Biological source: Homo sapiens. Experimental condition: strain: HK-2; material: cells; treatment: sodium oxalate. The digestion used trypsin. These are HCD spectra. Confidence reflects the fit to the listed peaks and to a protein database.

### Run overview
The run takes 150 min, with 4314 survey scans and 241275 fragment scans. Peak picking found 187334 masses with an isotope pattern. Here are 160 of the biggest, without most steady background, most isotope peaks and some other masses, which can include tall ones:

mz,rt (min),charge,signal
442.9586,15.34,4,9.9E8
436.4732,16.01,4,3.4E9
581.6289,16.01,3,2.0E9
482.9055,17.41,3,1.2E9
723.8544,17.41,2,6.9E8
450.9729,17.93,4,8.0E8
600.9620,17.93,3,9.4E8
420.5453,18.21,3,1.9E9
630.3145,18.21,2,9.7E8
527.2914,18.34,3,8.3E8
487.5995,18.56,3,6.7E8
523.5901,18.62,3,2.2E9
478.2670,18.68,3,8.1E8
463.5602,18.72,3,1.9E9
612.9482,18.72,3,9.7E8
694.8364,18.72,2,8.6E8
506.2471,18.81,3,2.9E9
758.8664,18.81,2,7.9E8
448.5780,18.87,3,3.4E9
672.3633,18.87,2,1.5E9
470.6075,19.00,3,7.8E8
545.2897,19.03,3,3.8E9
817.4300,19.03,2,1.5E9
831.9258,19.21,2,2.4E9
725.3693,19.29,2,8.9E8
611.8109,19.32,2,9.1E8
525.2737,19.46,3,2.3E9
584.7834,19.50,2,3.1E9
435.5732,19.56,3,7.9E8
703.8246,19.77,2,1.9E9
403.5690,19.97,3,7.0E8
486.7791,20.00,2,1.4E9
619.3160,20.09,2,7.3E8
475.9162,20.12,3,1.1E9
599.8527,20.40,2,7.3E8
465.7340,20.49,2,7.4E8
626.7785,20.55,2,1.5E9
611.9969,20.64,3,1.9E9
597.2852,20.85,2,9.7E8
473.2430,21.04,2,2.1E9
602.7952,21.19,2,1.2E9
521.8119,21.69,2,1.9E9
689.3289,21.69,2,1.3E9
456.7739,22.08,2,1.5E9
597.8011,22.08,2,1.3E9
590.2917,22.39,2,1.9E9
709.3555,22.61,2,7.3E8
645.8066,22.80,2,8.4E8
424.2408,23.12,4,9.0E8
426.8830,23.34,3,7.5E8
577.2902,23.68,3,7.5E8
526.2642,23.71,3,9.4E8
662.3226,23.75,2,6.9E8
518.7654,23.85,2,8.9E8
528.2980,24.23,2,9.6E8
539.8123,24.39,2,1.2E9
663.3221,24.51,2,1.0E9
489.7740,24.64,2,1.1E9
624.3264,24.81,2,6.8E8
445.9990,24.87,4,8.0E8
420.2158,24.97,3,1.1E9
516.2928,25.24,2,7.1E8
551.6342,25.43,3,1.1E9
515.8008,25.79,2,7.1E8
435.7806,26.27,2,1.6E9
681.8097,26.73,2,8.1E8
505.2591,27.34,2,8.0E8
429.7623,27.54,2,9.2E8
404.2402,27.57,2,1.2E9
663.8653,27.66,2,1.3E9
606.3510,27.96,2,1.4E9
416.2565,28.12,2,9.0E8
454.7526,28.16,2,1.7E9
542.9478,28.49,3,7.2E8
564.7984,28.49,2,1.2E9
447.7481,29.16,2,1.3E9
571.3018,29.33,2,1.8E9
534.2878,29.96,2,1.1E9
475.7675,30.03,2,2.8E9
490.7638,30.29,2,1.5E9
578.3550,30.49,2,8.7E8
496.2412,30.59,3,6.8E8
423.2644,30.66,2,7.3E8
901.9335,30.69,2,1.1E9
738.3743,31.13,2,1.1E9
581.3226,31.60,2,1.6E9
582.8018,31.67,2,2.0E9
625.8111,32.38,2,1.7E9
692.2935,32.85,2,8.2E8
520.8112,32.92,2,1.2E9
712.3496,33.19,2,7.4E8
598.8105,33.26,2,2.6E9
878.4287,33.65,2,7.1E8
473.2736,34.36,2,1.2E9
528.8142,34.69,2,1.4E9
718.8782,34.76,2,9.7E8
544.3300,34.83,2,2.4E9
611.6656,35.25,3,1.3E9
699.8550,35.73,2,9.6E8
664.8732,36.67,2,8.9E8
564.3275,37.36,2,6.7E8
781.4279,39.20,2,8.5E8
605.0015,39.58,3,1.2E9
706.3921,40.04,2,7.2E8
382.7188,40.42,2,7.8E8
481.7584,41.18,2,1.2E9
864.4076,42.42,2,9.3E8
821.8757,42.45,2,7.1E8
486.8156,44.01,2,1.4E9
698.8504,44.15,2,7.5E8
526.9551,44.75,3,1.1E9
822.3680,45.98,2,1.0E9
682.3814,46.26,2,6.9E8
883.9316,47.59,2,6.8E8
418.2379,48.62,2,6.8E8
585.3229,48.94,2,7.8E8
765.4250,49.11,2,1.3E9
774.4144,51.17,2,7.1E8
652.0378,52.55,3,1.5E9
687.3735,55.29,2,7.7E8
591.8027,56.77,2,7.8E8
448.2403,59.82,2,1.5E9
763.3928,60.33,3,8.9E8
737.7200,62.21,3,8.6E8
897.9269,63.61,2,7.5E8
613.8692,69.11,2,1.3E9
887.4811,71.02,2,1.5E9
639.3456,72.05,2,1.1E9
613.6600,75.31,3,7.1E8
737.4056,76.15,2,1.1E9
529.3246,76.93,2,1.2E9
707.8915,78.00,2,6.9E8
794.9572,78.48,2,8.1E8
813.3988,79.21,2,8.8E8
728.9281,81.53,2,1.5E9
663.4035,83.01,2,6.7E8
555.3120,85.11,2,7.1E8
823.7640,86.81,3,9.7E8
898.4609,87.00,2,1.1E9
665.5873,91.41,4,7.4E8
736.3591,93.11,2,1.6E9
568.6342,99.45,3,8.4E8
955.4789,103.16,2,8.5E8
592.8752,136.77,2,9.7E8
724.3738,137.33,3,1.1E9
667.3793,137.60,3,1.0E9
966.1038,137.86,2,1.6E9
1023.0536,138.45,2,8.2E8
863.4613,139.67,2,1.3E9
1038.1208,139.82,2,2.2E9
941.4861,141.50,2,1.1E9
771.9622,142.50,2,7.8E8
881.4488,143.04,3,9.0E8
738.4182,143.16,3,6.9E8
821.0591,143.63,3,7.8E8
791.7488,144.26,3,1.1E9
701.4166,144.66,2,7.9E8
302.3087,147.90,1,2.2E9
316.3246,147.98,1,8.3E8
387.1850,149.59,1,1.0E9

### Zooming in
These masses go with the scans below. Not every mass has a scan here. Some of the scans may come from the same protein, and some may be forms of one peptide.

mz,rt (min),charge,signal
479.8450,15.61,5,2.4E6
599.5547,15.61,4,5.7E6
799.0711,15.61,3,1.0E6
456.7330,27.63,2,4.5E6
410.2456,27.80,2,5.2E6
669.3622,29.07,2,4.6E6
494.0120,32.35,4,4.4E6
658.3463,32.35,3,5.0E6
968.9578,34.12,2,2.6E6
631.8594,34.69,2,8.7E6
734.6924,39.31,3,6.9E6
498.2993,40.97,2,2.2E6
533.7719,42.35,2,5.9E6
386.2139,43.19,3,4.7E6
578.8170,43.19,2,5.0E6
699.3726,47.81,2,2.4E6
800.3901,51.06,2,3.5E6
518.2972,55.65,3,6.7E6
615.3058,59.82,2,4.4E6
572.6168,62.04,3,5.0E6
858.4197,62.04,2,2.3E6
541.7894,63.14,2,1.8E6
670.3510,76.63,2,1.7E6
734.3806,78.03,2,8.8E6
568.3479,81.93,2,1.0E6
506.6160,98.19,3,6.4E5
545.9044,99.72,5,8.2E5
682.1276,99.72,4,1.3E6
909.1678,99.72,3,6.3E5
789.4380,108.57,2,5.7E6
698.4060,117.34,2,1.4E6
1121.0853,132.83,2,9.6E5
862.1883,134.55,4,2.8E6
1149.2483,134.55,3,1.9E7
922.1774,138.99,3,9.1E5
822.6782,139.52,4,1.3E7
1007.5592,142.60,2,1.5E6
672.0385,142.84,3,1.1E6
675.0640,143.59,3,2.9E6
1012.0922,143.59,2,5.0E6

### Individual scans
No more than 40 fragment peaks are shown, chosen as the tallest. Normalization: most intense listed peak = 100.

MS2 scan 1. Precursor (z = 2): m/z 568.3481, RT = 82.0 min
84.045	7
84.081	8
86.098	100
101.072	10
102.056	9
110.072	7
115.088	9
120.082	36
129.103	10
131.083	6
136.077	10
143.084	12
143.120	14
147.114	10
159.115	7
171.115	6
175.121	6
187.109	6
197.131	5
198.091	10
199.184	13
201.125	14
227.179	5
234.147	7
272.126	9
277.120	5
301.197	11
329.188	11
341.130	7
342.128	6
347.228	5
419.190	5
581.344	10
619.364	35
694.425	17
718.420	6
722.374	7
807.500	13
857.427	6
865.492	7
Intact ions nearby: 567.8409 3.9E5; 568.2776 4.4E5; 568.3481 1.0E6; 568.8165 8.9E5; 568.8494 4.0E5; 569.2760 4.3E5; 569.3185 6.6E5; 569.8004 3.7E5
Assignment: GTGLILYALSK
ID confidence: high
Fragment matches: 84.081 [imm K-NH3], 86.098 [imm L/I], 129.103 [y1-H2O], 131.083 [a2], 136.077 [imm Y], 147.114 [y1], 198.091 [b3-H2O], 234.147 [y2], 329.188 [b4], 347.228 [y3], 581.344 [y5], 694.425 [y6], 718.420 [b7], 807.500 [y7]

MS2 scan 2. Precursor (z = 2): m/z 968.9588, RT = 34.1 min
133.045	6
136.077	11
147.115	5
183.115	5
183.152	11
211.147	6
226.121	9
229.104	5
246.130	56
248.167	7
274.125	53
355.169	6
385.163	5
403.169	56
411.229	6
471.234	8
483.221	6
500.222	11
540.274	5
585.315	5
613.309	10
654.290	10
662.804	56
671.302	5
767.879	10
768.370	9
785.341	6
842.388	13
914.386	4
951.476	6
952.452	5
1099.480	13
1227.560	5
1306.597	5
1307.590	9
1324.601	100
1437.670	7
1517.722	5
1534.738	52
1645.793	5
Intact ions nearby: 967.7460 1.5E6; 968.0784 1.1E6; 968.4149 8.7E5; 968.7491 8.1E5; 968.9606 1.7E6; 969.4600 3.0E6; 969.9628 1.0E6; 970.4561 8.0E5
Assignment: C[+57.0215]LEPLPQEQGNMEYTK
ID confidence: high
Fragment matches: 133.045 [a1], 136.077 [imm Y], 147.115 [y1], 183.152 [int(PL-CO)], 211.147 [int(PL)], 226.121 [int(PQ)], 246.130 [a2], 248.167 [y2], 274.125 [b2], 385.163 [b3-H2O], 403.169 [b3], 411.229 [y3], 500.222 [b4], 540.274 [y4], 585.315 [a5], 613.309 [b5], 654.290 [y5-NH3], 662.804 [y11 2+], 767.879 [y13 2+], 842.388 [y7], 1099.480 [y9], 1227.560 [y10], 1306.597 [y11-H2O], 1307.590 [y11-NH3], 1324.601 [y11], 1437.670 [y12], 1517.722 [y13-NH3], 1534.738 [y13], 1645.793 [y14-H2O]

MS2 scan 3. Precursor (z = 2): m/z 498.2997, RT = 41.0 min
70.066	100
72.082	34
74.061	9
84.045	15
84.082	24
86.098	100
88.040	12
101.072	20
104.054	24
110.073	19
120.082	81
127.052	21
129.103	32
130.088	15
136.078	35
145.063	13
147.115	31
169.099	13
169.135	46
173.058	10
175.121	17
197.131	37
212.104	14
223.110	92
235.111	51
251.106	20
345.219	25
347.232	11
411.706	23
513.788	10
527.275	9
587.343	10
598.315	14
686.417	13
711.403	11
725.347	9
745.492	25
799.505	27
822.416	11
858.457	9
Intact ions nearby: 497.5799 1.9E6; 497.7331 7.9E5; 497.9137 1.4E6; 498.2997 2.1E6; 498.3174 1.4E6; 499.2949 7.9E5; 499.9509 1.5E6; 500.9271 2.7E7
Assignment: unknown

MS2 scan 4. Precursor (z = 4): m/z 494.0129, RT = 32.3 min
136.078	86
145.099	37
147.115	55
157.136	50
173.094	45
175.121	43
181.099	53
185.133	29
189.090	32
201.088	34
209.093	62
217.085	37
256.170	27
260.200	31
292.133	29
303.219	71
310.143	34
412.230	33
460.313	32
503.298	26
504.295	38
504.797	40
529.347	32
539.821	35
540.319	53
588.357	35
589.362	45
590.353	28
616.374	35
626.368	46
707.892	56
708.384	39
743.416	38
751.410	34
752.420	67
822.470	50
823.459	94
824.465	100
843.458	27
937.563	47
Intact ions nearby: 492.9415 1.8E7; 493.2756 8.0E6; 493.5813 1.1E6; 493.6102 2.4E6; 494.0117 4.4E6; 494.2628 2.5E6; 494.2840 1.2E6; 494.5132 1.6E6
Assignment: SEAEAPDKHGSASFVSLLK
ID confidence: fairly high
Fragment matches: 147.115 [y1], 189.090 [a2], 217.085 [b2], 260.200 [y2], 504.797 [y10 2+], 743.416 [y14 2+], 843.458 [y16 2+]

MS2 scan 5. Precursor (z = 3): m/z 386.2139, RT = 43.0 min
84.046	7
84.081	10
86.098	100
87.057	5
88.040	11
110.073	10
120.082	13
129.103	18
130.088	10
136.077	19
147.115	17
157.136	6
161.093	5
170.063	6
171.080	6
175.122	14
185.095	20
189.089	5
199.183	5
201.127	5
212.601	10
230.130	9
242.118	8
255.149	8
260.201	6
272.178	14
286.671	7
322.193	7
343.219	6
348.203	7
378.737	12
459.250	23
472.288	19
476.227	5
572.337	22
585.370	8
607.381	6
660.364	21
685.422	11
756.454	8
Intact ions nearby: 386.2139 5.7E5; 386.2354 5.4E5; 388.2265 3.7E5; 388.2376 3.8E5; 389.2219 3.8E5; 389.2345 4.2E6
Assignment: DPSTAILHFR
ID confidence: high
Fragment matches: 86.098 [imm L/I], 88.040 [a1], 110.073 [imm H], 120.082 [imm F], 161.093 [int(ST-CO)], 171.080 [int(ST-H2O)], 175.122 [y1], 185.095 [a2], 189.089 [int(ST)], 230.130 [y3 2+], 286.671 [y4 2+], 322.193 [y2], 343.219 [y5 2+], 378.737 [y6 2+], 459.250 [y3], 572.337 [y4], 685.422 [y5], 756.454 [y6]

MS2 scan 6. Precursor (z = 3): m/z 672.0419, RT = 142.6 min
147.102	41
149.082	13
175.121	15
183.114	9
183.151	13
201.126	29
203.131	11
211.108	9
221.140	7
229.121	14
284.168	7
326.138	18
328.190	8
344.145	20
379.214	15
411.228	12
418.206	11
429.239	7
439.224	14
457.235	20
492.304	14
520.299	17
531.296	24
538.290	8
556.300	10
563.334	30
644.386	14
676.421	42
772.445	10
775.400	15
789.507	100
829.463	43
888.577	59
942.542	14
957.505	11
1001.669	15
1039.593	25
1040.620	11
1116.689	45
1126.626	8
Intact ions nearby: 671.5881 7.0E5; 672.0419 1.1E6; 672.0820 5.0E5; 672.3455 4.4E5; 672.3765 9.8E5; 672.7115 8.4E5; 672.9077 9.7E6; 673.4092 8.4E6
Assignment: SPVFLC[+57.0215]ALSPLGQLLQDR
ID confidence: fairly high
Fragment matches: 175.121 [y1], 418.206 [y3], 520.299 [y9 2+], 531.296 [y4], 644.386 [y5], 772.445 [y6], 775.400 [b7], 829.463 [y7], 942.542 [y8], 957.505 [b9-H2O], 1039.593 [y9], 1126.626 [y10]

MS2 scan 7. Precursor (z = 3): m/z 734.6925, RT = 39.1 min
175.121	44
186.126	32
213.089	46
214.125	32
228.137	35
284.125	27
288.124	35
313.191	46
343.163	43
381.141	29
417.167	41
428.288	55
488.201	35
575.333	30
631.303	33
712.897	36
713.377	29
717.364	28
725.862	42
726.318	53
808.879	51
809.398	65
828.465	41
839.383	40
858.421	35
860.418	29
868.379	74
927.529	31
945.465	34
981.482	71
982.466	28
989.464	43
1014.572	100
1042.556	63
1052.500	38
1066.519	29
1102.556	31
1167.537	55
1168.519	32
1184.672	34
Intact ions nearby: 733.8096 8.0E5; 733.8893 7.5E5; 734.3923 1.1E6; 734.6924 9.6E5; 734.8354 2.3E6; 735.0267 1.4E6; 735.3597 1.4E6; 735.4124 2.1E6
Assignment: QMVQVSDQDMNTHLAEISR
ID confidence: low
Not ruled out: GGRSGGGPPNGRGGPGGGMVGGGGHR (very low)
More than one sequence is compatible with the scan.
Fragment matches for the first candidate: 175.121 [y1], 808.879 [y14 2+], 858.421 [y15 2+]

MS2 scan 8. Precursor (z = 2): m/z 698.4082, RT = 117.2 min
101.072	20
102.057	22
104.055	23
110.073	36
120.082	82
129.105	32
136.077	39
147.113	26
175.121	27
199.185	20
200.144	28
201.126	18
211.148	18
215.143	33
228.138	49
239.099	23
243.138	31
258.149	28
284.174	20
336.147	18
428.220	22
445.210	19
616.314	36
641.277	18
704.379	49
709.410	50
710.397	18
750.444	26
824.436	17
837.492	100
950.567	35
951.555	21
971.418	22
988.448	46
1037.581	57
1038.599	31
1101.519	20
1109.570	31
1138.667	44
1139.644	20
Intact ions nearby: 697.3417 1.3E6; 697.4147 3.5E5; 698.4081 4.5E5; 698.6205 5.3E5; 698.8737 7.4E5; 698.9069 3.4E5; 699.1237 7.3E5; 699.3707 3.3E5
Assignment: SGLTSISTFLLTR
ID confidence: high
Fragment matches: 120.082 [imm F], 175.121 [y1], 258.149 [b3], 428.220 [b5-H2O], 750.444 [y6], 837.492 [y7], 950.567 [y8], 1037.581 [y9], 1138.667 [y10]

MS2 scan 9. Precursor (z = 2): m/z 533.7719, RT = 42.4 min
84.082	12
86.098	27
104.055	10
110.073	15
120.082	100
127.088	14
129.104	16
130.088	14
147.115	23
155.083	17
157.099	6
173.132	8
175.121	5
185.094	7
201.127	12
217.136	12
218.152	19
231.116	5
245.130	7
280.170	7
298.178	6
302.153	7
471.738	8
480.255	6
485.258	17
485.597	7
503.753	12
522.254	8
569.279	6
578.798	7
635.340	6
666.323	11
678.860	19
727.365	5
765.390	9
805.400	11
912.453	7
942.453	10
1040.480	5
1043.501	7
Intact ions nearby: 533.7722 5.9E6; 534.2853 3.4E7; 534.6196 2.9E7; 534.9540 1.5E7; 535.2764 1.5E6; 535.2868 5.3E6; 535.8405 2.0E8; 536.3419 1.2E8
Assignment: GPFVADFADK
ID confidence: high
Fragment matches: 84.082 [imm K-NH3], 120.082 [imm F], 127.088 [a2], 129.104 [y1-H2O], 130.088 [y1-NH3], 147.115 [y1], 155.083 [b2], 217.136 [int(PF-CO)], 245.130 [int(PF)], 302.153 [b3], 480.255 [y4], 569.279 [b6-H2O], 666.323 [y6], 765.390 [y7], 805.400 [b8], 912.453 [y8]

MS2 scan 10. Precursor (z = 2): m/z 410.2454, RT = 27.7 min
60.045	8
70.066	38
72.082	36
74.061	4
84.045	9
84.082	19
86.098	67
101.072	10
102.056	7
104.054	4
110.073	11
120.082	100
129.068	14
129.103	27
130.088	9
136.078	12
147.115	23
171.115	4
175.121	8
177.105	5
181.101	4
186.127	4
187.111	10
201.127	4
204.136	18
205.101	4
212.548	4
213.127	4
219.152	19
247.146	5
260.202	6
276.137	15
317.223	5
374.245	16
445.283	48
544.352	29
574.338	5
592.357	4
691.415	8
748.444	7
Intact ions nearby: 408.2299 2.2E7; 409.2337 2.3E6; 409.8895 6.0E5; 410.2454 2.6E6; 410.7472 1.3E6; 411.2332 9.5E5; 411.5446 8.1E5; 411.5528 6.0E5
Assignment: AGFVAGLGK
ID confidence: high
Fragment matches: 72.082 [imm V], 84.082 [imm K-NH3], 86.098 [imm L/I], 101.072 [a2], 120.082 [imm F], 129.068 [b2], 129.103 [y1-H2O], 130.088 [y1-NH3], 147.115 [y1], 171.115 [int(VA)], 177.105 [int(GF-CO)], 186.127 [y2-H2O], 187.111 [y2-NH3], 204.136 [y2], 205.101 [int(GF)], 219.152 [int(FV-CO)], 247.146 [int(FV)], 276.137 [b3], 317.223 [y3], 374.245 [y4], 445.283 [y5], 544.352 [y6], 691.415 [y7], 748.444 [y8]

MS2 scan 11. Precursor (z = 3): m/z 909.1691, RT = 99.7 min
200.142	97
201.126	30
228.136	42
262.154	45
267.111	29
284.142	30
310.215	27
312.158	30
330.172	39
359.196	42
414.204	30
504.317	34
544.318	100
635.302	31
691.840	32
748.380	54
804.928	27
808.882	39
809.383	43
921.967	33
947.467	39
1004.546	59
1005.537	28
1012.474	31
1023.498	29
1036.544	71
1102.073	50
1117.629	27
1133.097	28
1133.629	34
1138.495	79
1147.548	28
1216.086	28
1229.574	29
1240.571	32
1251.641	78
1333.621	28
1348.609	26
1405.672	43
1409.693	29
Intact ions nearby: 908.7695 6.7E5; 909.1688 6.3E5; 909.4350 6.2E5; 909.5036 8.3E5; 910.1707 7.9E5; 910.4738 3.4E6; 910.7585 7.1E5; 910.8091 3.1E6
Assignment: LSEMPQTHHHALLLLGTVAGIFPDK
ID confidence: fairly high
Fragment matches: 201.126 [b2], 228.136 [int(VAG)], 312.158 [b3-H2O], 330.172 [b3], 359.196 [y3], 635.302 [b11 2+], 691.840 [b12 2+], 748.380 [b13 2+], 804.928 [b14 2+], 1004.546 [y10], 1102.073 [b21-NH3 2+], 1117.629 [y11]

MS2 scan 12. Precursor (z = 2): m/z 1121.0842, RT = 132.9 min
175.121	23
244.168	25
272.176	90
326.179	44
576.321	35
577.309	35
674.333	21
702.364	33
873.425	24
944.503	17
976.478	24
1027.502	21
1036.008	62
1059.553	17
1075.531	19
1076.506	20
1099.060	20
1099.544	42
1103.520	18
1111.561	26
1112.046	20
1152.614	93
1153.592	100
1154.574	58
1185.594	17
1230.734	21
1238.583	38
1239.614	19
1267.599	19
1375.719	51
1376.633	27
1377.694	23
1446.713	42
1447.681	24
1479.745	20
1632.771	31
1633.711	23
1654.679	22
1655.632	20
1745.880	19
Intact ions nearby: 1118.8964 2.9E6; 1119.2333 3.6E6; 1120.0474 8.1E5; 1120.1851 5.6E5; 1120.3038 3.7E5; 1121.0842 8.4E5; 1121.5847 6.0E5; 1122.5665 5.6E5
Assignment: GIPVELWAHYVEELNSTQR
ID confidence: fairly high
Fragment matches: 175.121 [y1], 873.425 [y14 2+], 976.478 [y8], 1027.502 [y17-NH3 2+], 1036.008 [y17 2+], 1075.531 [y9], 1112.046 [parent-H2O 2+], 1238.583 [y10], 1446.713 [y12], 1632.771 [y13], 1745.880 [y14]

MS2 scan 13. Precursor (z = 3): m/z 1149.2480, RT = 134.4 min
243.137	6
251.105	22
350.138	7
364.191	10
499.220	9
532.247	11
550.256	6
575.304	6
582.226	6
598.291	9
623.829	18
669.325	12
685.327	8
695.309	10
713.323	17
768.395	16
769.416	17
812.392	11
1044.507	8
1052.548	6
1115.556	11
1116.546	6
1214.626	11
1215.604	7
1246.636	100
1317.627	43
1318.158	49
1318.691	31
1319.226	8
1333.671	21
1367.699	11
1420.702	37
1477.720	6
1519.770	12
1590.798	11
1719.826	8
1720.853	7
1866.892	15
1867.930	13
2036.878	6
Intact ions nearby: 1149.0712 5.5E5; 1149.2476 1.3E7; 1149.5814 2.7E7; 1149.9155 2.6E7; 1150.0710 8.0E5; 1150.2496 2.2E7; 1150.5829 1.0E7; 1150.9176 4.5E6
Assignment: SYIEGYVPSQADVAVFEAVSSPPPADLC[+57.0215]HALR
ID confidence: fairly high
Fragment matches: 243.137 [int(IE)], 251.105 [b2], 350.138 [int(EGY)], 364.191 [b3], 532.247 [b5-H2O], 550.256 [b5], 575.304 [y10 2+], 623.829 [y11 2+], 685.327 [a6], 695.309 [b6-H2O], 713.323 [b6], 769.416 [y6], 812.392 [b7], 1052.548 [y9], 1246.636 [y11], 1317.627 [y25 2+], 1333.671 [y12], 1420.702 [y13], 1519.770 [y14], 1590.798 [y15], 1719.826 [y16], 1866.892 [y17]

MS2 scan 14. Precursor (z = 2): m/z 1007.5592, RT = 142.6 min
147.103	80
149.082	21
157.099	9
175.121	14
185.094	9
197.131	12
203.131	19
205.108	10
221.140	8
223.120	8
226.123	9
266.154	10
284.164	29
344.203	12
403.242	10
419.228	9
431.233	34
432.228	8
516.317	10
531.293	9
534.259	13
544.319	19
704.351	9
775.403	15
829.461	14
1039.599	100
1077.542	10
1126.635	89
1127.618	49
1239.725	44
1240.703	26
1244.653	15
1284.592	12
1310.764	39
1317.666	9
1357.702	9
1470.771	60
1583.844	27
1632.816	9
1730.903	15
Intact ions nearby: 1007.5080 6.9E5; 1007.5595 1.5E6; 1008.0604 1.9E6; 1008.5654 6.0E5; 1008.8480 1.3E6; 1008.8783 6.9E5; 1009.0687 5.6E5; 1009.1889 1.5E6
Same neutral mass as scan 6, at another charge and at about the same time. Recurring here: scan 6's y1, y4, y7, y9 and y10.
Assignment: SPVFLC[+57.0215]ALSPLGQLLQDR
ID confidence: high
Fragment matches: 157.099 [a2], 175.121 [y1], 185.094 [b2], 197.131 [int(PV)], 266.154 [b3-H2O], 284.164 [b3], 344.203 [int(PVF)], 431.233 [b4], 531.293 [y4], 544.319 [b5], 704.351 [b6], 829.461 [y7], 1039.599 [y9], 1126.635 [y10], 1239.725 [y11], 1310.764 [y12]

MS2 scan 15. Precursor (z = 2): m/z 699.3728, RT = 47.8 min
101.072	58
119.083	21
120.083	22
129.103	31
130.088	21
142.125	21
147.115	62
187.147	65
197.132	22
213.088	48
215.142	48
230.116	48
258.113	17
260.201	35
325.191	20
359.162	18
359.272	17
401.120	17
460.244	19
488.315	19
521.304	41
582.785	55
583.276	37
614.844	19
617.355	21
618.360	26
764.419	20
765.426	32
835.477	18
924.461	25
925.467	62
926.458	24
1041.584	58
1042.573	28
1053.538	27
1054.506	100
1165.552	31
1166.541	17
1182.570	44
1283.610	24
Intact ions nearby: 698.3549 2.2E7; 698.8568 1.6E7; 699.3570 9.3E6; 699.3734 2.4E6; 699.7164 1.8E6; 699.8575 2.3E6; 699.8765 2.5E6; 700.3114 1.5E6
Assignment: SGPDPSTAILHFR
ID confidence: low
Fragment matches: 120.083 [imm F], 521.304 [y9 2+], 1041.584 [y9]

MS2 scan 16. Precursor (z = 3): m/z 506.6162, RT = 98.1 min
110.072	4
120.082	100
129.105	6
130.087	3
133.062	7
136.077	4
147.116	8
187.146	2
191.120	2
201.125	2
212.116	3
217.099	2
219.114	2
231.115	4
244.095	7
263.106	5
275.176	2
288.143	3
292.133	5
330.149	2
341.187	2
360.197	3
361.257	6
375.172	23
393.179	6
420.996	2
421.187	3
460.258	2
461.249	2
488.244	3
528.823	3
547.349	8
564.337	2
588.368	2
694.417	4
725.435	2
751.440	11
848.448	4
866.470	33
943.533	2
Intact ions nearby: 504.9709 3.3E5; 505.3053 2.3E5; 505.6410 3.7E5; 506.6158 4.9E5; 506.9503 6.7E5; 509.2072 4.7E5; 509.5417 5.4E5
Assignment: DQFALAFHLISQK
ID confidence: high
Fragment matches: 110.072 [imm H], 120.082 [imm F], 129.105 [y1-H2O], 130.087 [y1-NH3], 147.116 [y1], 191.120 [int(FA-CO)], 201.125 [int(IS)], 219.114 [int(FA)], 244.095 [b2], 275.176 [y2], 460.258 [int(QFAL)], 528.823 [y9 2+], 564.337 [y10 2+], 588.368 [y5], 725.435 [y6], 943.533 [y8]

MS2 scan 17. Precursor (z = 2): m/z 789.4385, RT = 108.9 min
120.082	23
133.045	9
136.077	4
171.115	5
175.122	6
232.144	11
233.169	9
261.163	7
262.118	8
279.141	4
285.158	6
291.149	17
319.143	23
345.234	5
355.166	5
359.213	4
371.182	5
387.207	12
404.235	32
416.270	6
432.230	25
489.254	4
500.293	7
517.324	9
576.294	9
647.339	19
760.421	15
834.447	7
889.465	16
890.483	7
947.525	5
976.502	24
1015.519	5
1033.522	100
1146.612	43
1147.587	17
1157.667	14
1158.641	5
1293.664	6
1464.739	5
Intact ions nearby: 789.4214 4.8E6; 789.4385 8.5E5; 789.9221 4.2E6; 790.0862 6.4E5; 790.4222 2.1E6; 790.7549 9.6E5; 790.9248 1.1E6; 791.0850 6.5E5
Assignment: unassigned

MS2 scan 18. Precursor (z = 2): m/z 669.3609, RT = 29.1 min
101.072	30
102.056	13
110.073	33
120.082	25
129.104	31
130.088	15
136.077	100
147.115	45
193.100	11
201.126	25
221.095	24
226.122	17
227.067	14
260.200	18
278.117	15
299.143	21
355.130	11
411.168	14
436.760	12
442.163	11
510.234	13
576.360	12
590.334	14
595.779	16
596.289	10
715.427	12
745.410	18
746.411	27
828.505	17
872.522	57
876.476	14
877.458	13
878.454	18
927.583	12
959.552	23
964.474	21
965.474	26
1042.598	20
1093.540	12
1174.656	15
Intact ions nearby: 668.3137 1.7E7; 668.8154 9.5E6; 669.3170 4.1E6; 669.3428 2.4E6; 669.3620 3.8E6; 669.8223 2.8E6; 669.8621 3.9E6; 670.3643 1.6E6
Assignment: YGGTSPTAETILK
ID confidence: high
Fragment matches: 102.056 [imm E], 129.104 [y1-H2O], 130.088 [y1-NH3], 136.077 [imm Y], 147.115 [y1], 193.100 [a2], 221.095 [b2], 260.200 [y2], 278.117 [b3], 436.760 [y8 2+], 872.522 [y8], 959.552 [y9], 1042.598 [y10-H2O]

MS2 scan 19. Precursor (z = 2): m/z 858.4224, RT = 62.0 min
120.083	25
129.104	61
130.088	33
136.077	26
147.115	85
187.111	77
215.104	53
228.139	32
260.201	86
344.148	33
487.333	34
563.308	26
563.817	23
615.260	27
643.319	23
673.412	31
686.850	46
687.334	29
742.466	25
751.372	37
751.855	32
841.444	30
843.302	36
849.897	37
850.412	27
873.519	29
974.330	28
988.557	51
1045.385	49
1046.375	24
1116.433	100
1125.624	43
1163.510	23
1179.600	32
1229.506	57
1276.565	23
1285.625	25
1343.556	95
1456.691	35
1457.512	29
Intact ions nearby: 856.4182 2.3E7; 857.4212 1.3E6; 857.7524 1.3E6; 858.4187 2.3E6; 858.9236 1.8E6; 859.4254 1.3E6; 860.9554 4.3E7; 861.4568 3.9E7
Assignment: DVESC[+57.0215]HDMAALNILK
ID confidence: high
Fragment matches: 129.104 [y1-H2O], 130.088 [y1-NH3], 147.115 [y1], 187.111 [a2], 215.104 [b2], 228.139 [int(LN)], 260.201 [y2], 344.148 [b3], 487.333 [y4], 563.308 [y10 2+], 615.260 [b11 2+], 643.319 [y11 2+], 686.850 [y12 2+], 751.372 [y13 2+], 843.302 [b7], 849.897 [parent-NH3 2+], 873.519 [y8], 974.330 [b8], 988.557 [y9], 1045.385 [b9], 1116.433 [b10], 1125.624 [y10], 1229.506 [b11], 1285.625 [y11], 1343.556 [b12]

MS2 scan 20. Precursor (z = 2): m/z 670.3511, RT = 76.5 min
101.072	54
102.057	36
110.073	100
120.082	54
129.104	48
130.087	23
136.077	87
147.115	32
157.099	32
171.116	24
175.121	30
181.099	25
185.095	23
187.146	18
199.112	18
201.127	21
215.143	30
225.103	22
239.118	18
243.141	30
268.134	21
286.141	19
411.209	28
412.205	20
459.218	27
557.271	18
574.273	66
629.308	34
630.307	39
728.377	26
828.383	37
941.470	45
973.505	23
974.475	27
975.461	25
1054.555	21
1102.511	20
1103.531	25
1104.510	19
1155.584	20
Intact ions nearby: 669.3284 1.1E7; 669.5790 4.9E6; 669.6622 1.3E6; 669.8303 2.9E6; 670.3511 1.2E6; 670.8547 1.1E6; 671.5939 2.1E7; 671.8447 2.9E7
Assignment: SPTLLNC[+57.0215]LMYK
ID confidence: high
Fragment matches: 129.104 [y1-H2O], 130.087 [y1-NH3], 136.077 [imm Y], 147.115 [y1], 157.099 [a2], 185.095 [b2], 268.134 [b3-H2O], 286.141 [b3], 828.383 [y6], 941.470 [y7], 1054.555 [y8]

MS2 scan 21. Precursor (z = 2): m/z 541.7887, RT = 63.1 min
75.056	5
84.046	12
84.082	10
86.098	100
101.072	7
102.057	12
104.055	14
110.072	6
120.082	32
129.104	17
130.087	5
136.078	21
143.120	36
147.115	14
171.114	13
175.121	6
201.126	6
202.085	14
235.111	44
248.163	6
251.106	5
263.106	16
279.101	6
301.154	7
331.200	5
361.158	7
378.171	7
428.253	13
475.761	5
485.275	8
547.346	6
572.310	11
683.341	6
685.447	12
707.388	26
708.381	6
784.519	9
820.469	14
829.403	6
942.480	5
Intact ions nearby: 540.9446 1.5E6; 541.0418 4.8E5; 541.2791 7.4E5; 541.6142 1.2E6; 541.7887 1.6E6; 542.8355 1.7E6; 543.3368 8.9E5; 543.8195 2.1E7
Assignment: DFIC[+57.0215]SLVTK
ID confidence: high
Fragment matches: 84.082 [imm K-NH3], 86.098 [imm L/I], 120.082 [imm F], 129.104 [y1-H2O], 130.087 [y1-NH3], 147.115 [y1], 201.126 [int(SL)], 235.111 [a2], 248.163 [y2], 263.106 [b2], 361.158 [int(IC[+57.0215]S)], 475.761 [y8-NH3 2+], 547.346 [y5], 707.388 [y6], 820.469 [y7]

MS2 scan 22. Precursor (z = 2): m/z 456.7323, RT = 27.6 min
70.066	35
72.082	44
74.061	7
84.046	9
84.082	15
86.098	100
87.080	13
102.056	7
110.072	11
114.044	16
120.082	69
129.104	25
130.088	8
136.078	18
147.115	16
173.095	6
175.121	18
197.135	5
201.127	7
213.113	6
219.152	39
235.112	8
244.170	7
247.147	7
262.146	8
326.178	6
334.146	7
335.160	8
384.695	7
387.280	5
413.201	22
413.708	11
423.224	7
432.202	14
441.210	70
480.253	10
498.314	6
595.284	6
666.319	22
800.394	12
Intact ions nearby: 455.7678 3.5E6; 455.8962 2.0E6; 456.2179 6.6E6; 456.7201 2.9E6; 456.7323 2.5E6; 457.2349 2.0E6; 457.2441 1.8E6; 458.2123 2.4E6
Against scan 9, the neutral mass is about 154.08 Da lighter. The peaks in common include that scan's y1, y4 and y6.
Assignment: FVADFADK
ID confidence: fairly high
Fragment matches: 72.082 [imm V], 84.082 [imm K-NH3], 120.082 [imm F], 129.104 [y1-H2O], 130.088 [y1-NH3], 147.115 [y1], 219.152 [a2], 247.147 [b2], 262.146 [y2], 334.146 [int(ADF)], 480.253 [y4], 595.284 [y5], 666.319 [y6]

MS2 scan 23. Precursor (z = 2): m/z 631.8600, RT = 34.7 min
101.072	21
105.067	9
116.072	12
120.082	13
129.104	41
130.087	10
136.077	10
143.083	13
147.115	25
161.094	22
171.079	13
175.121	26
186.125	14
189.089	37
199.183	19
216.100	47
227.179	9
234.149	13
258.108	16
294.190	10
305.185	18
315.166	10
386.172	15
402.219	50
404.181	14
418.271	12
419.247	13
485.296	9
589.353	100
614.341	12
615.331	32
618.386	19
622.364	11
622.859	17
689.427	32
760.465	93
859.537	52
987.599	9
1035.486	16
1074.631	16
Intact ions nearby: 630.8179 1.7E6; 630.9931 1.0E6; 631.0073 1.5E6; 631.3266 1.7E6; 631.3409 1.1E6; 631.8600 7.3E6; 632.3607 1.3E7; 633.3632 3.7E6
Assignment: STSQVAASLLASK
ID confidence: high
Fragment matches: 101.072 [imm Q], 129.104 [y1-H2O], 130.087 [y1-NH3], 143.083 [int(AA)], 147.115 [y1], 161.094 [a2], 171.079 [b2-H2O], 189.089 [b2], 199.183 [int(LL-CO)], 216.100 [int(SQ)], 227.179 [int(LL)], 234.149 [y2], 258.108 [b3-H2O], 305.185 [y3], 386.172 [b4-H2O], 404.181 [b4], 418.271 [y4], 485.296 [y10-H2O 2+], 618.386 [y6], 622.859 [parent-H2O 2+], 689.427 [y7], 760.465 [y8], 859.537 [y9], 987.599 [y10], 1074.631 [y11]

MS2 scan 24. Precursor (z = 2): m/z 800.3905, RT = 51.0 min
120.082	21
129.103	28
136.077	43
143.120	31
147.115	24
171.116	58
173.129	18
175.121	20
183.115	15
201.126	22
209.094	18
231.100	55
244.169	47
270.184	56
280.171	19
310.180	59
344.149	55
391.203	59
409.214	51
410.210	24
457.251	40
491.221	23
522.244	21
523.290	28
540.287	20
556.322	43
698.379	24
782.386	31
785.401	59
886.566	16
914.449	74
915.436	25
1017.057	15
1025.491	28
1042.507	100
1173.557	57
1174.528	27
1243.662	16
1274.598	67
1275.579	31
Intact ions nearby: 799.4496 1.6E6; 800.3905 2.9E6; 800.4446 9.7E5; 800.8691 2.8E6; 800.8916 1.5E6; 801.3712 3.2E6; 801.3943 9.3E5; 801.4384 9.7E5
Assignment: EPVTMQESGTFAFR
ID confidence: high
Fragment matches: 120.082 [imm F], 175.121 [y1], 209.094 [b2-H2O], 409.214 [b4-H2O], 698.379 [y6], 785.401 [y7], 914.449 [y8], 1025.491 [y9-NH3], 1042.507 [y9], 1173.557 [y10], 1274.598 [y11]

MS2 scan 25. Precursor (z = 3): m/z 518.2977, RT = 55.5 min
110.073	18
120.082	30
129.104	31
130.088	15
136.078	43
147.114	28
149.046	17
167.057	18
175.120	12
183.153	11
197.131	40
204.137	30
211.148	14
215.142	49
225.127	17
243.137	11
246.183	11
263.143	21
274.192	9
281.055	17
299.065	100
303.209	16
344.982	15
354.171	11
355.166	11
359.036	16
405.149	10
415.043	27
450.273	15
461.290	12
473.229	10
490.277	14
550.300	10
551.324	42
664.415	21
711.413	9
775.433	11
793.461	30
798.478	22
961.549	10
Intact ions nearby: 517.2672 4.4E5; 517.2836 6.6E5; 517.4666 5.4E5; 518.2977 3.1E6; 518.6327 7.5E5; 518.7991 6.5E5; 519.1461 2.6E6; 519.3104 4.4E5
Assignment: MPIIHYPNEVIVK
ID confidence: fairly high
Fragment matches: 110.073 [imm H], 129.104 [y1-H2O], 130.088 [y1-NH3], 136.078 [imm Y], 147.114 [y1], 246.183 [y2], 711.413 [y12 2+], 798.478 [y7], 961.549 [y8]

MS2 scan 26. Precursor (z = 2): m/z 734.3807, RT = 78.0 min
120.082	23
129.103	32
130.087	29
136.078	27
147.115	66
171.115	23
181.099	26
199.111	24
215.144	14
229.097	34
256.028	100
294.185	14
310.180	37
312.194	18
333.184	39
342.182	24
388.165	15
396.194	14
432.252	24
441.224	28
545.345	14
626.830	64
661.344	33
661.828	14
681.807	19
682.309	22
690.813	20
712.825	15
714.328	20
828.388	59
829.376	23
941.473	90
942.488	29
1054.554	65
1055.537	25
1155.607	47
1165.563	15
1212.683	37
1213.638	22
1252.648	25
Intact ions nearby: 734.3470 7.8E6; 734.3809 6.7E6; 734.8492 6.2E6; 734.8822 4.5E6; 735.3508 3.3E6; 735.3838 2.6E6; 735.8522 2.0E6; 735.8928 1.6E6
Relative to scan 20, the neutral mass is about 128.06 Da heavier. Shared peaks include that scan's y1, y6, y7 and y8.
Assignment: AGSPTLLNC[+57.0215]LMYK
ID confidence: high
Fragment matches: 129.103 [y1-H2O], 130.087 [y1-NH3], 136.078 [imm Y], 147.115 [y1], 171.115 [int(PT-CO)], 181.099 [int(PT-H2O)], 199.111 [int(PT)], 215.144 [int(TL)], 294.185 [int(PTL-H2O)], 310.180 [y2], 312.194 [int(PTL)], 396.194 [b5-H2O], 441.224 [y3], 626.830 [y10 2+], 661.344 [y11-H2O 2+], 661.828 [y11-NH3 2+], 714.328 [y5], 828.388 [y6], 941.473 [y7], 1054.554 [y8], 1155.607 [y9], 1252.648 [y10]

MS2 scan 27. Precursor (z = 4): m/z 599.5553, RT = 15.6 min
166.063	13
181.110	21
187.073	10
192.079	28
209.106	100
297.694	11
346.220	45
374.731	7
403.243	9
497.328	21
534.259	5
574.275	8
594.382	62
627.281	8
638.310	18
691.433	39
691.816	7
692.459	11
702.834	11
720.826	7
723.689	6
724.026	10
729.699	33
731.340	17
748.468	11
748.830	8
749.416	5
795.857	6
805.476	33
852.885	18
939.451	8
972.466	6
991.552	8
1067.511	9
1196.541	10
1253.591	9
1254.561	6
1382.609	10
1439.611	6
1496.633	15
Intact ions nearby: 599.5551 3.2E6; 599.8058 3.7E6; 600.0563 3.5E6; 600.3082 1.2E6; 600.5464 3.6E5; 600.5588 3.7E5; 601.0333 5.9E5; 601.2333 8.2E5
Assignment: AHPC[+57.0215]LRPEGEQEGEGGPPPRPK
ID confidence: fairly high
Fragment matches: 181.110 [a2], 187.073 [int(EG)], 209.106 [b2], 297.694 [y5 2+], 346.220 [y6 2+], 374.731 [y7 2+], 403.243 [y8 2+], 497.328 [y4], 574.275 [b10 2+], 594.382 [y5], 638.310 [b11 2+], 691.433 [y6], 702.834 [b12 2+], 729.699 [y20 3+], 731.340 [b13 2+], 795.857 [b14 2+], 805.476 [y8], 852.885 [b16 2+], 991.552 [y10], 1067.511 [b20-H2O 2+]

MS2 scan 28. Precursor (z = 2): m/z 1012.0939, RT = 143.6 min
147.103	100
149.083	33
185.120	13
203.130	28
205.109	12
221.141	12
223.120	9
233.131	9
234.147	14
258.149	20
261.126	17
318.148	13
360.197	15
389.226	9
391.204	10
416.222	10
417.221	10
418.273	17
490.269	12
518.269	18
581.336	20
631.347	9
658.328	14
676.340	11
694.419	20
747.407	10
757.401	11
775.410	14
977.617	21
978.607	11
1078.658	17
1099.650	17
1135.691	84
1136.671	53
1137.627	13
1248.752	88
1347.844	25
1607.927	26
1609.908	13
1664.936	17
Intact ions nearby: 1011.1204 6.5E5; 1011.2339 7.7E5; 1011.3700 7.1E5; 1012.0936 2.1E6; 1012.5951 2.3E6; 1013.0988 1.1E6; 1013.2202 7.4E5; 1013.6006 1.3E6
Compared with scan 1, the neutral mass is about 887.49 Da heavier. Shared peaks include that scan's y2, y5 and y6.
Assignment: TGVTGPYVLGTGLILYALSK
ID confidence: high
Fragment matches: 233.131 [int(PY-CO)], 234.147 [y2], 258.149 [b3], 261.126 [int(PY)], 318.148 [int(GPY)], 360.197 [int(PYV)], 416.222 [b5], 417.221 [int(GPYV)], 418.273 [y4], 581.336 [y5], 658.328 [b7-H2O], 676.340 [b7], 694.419 [y6], 757.401 [b8-H2O], 775.410 [b8], 977.617 [y9], 1078.658 [y10], 1135.691 [y11], 1347.844 [y13]

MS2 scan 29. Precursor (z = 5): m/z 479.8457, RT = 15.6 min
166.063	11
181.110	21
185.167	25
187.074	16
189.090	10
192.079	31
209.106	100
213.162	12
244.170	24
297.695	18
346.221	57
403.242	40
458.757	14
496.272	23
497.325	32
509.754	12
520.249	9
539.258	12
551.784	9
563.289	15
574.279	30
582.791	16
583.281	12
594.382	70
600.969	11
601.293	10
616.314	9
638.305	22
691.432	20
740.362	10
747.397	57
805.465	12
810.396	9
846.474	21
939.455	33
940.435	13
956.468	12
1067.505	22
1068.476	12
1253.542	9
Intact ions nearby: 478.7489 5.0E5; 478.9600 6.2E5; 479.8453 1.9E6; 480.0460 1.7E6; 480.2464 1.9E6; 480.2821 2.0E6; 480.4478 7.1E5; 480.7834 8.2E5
Same neutral mass as scan 27, at another charge and at about the same time. The peaks in common include scan 27's b11 2+, y4, y5, y5 2+, y6, y6 2+, y8 and y8 2+.
Assignment: AHPC[+57.0215]LRPEGEQEGEGGPPPRPK
ID confidence: fairly high
Fragment matches: 181.110 [a2], 187.074 [int(EG)], 209.106 [b2], 244.170 [y2], 297.695 [y5 2+], 346.221 [y6 2+], 403.242 [y8 2+], 458.757 [y9-H2O 2+], 496.272 [y10 2+], 497.325 [y4], 509.754 [b9 2+], 551.784 [y11-H2O 2+], 574.279 [b10 2+], 594.382 [y5], 616.314 [y12-NH3 2+], 638.305 [b11 2+], 691.432 [y6], 805.465 [y8], 1067.505 [b20-H2O 2+]

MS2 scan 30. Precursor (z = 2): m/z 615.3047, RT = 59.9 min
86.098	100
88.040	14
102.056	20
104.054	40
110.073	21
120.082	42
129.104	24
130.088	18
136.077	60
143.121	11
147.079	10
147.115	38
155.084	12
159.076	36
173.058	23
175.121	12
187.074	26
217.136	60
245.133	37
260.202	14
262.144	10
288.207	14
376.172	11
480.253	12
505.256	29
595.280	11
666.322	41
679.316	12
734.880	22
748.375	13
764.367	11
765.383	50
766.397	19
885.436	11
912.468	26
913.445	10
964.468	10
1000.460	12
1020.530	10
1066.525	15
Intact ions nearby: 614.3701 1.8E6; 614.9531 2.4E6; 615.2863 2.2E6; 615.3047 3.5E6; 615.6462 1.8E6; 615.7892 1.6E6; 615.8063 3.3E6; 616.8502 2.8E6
Compared with scan 9, the neutral mass is about 163.07 Da heavier. Shared peaks include scan 9's y1, y4, y6, y7 and y8.
Assignment: YGPFVADFADK
ID confidence: high
Fragment matches: 88.040 [imm D], 120.082 [imm F], 129.104 [y1-H2O], 130.088 [y1-NH3], 136.077 [imm Y], 147.115 [y1], 262.144 [y2], 480.253 [y4], 505.256 [y9 2+], 595.280 [y5], 666.322 [y6], 748.375 [y7-NH3], 765.383 [y7], 912.468 [y8], 1066.525 [y10]

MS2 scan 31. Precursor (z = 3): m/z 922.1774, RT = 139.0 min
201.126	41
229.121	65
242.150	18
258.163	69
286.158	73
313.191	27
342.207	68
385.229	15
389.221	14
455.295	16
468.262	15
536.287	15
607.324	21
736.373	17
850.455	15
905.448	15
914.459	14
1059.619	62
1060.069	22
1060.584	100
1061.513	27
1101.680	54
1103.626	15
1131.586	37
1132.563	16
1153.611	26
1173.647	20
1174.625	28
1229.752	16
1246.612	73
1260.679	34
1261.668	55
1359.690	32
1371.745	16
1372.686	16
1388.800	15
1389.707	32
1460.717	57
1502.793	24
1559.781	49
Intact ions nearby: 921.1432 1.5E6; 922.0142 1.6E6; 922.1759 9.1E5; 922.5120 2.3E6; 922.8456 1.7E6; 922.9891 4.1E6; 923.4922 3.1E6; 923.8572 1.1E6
Assignment: IAQFSVAMADDSLWKPLNYQILLK
ID confidence: low
Fragment matches: 313.191 [b3], 1060.069 [y18 2+], 1101.680 [y9], 1229.752 [y10]

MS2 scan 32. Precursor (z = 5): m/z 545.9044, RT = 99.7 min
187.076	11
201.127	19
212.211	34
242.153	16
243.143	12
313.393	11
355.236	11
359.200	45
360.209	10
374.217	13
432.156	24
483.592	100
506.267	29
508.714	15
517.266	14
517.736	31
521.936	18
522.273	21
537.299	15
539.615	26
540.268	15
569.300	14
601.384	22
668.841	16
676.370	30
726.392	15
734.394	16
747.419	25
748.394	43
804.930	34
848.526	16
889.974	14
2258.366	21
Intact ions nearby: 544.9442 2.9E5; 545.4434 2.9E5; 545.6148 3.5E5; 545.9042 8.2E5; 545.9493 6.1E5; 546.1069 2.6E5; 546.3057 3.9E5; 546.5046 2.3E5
Same neutral mass as scan 11, at another charge and at about the same time. Shared peaks include scan 11's b2, b13 2+, b14 2+ and y3.
Assignment: LSEMPQTHHHALLLLGTVAGIFPDK
ID confidence: fairly high
Fragment matches: 201.127 [b2], 242.153 [int(AGI)], 359.200 [y3], 374.217 [y7 2+], 506.267 [y4], 676.370 [y6], 747.419 [y7], 748.394 [b13 2+], 804.930 [b14 2+], 889.974 [b16 2+]

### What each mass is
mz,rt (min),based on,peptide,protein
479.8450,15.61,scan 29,AHPC[+57.0215]LRPEGEQEGEGGPPPRPK,ZNF579
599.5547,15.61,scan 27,AHPC[+57.0215]LRPEGEQEGEGGPPPRPK,ZNF579
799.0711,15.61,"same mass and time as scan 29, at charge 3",AHPC[+57.0215]LRPEGEQEGEGGPPPRPK,ZNF579
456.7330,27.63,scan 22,FVADFADK,ATP5PB
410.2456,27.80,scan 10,AGFVAGLGK,SLC16A3
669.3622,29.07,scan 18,YGGTSPTAETILK,STAU1
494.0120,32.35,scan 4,SEAEAPDKHGSASFVSLLK,CDKN2AIP
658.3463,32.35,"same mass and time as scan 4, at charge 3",SEAEAPDKHGSASFVSLLK,CDKN2AIP
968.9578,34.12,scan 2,C[+57.0215]LEPLPQEQGNMEYTK,HEATR1
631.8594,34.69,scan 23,STSQVAASLLASK,CDKN2AIP
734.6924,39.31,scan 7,QMVQVSDQDMNTHLAEISR (uncertain),"PLXNB2, if the peptide is right"
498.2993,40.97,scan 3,not assigned,-
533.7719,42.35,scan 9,GPFVADFADK,ATP5PB
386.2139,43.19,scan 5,DPSTAILHFR,MGST1
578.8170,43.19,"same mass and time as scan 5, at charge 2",DPSTAILHFR,MGST1
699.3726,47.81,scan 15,SGPDPSTAILHFR (only a guess),"MGST1, if the peptide is right"
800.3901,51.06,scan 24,EPVTMQESGTFAFR,PLXNB2
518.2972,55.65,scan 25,MPIIHYPNEVIVK,RTN4IP1
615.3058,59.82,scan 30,YGPFVADFADK,ATP5PB
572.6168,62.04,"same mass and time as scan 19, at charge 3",DVESC[+57.0215]HDMAALNILK,STAU1
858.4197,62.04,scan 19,DVESC[+57.0215]HDMAALNILK,STAU1
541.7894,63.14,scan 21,DFIC[+57.0215]SLVTK,HEATR1
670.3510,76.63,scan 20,SPTLLNC[+57.0215]LMYK,STT3B
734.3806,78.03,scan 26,AGSPTLLNC[+57.0215]LMYK,STT3B
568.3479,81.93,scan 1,GTGLILYALSK,ATP5PB
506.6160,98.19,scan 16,DQFALAFHLISQK,EPS15
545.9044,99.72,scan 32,LSEMPQTHHHALLLLGTVAGIFPDK,HEATR1
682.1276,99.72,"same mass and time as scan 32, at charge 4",LSEMPQTHHHALLLLGTVAGIFPDK,HEATR1
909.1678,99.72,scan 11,LSEMPQTHHHALLLLGTVAGIFPDK,HEATR1
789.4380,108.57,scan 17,not assigned,-
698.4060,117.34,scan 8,SGLTSISTFLLTR,STT3B
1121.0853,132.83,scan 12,GIPVELWAHYVEELNSTQR,HEATR1
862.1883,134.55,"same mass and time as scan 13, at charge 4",SYIEGYVPSQADVAVFEAVSSPPPADLC[+57.0215]HALR,EEF1B2
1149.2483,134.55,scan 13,SYIEGYVPSQADVAVFEAVSSPPPADLC[+57.0215]HALR,EEF1B2
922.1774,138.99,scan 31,IAQFSVAMADDSLWKPLNYQILLK (uncertain),"HEATR1, if the peptide is right"
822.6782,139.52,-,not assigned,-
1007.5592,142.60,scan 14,SPVFLC[+57.0215]ALSPLGQLLQDR,SLC16A3
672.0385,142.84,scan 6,SPVFLC[+57.0215]ALSPLGQLLQDR,SLC16A3
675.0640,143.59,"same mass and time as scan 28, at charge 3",TGVTGPYVLGTGLILYALSK,ATP5PB
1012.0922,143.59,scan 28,TGVTGPYVLGTGLILYALSK,ATP5PB

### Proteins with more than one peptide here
- Scans 1, 9, 22, 28 and 30: 5 peptides of ATP synthase peripheral stalk subunit b, mitochondrial (ATP5PB, P24539). These scans cover residues 71-90 and 116-126 of its 256 residues.
- Scans 2, 11, 12, 21 and 32: 4 peptides of HEAT repeat-containing protein 1 (HEATR1, Q9H583). These scans cover residues 190-198, 762-780, 1237-1252 and 1294-1318 of its 2144 residues. Scan 31 may belong here too.
- Scans 4 and 23: 2 peptides of CDKN2A-interacting protein (CDKN2AIP, Q9NXV6). These scans cover residues 231-249 and 362-374 of its 580 residues.
- Scans 6, 10 and 14: 2 peptides of Monocarboxylate transporter 4 (SLC16A3, O15427). These scans cover residues 156-173 and 281-289 of its 465 residues.
- Scans 8, 20 and 26: 3 peptides of Dolichyl-diphosphooligosaccharide--protein glycosyltransferase subunit STT3B (STT3B, Q8TCJ2). These scans cover residues 178-190 and 707-719 of its 826 residues.
- Scans 18 and 19: 2 peptides of Double-stranded RNA-binding protein Staufen homolog 1 (STAU1, O95793). These scans cover residues 461-473 and 537-551 of its 577 residues.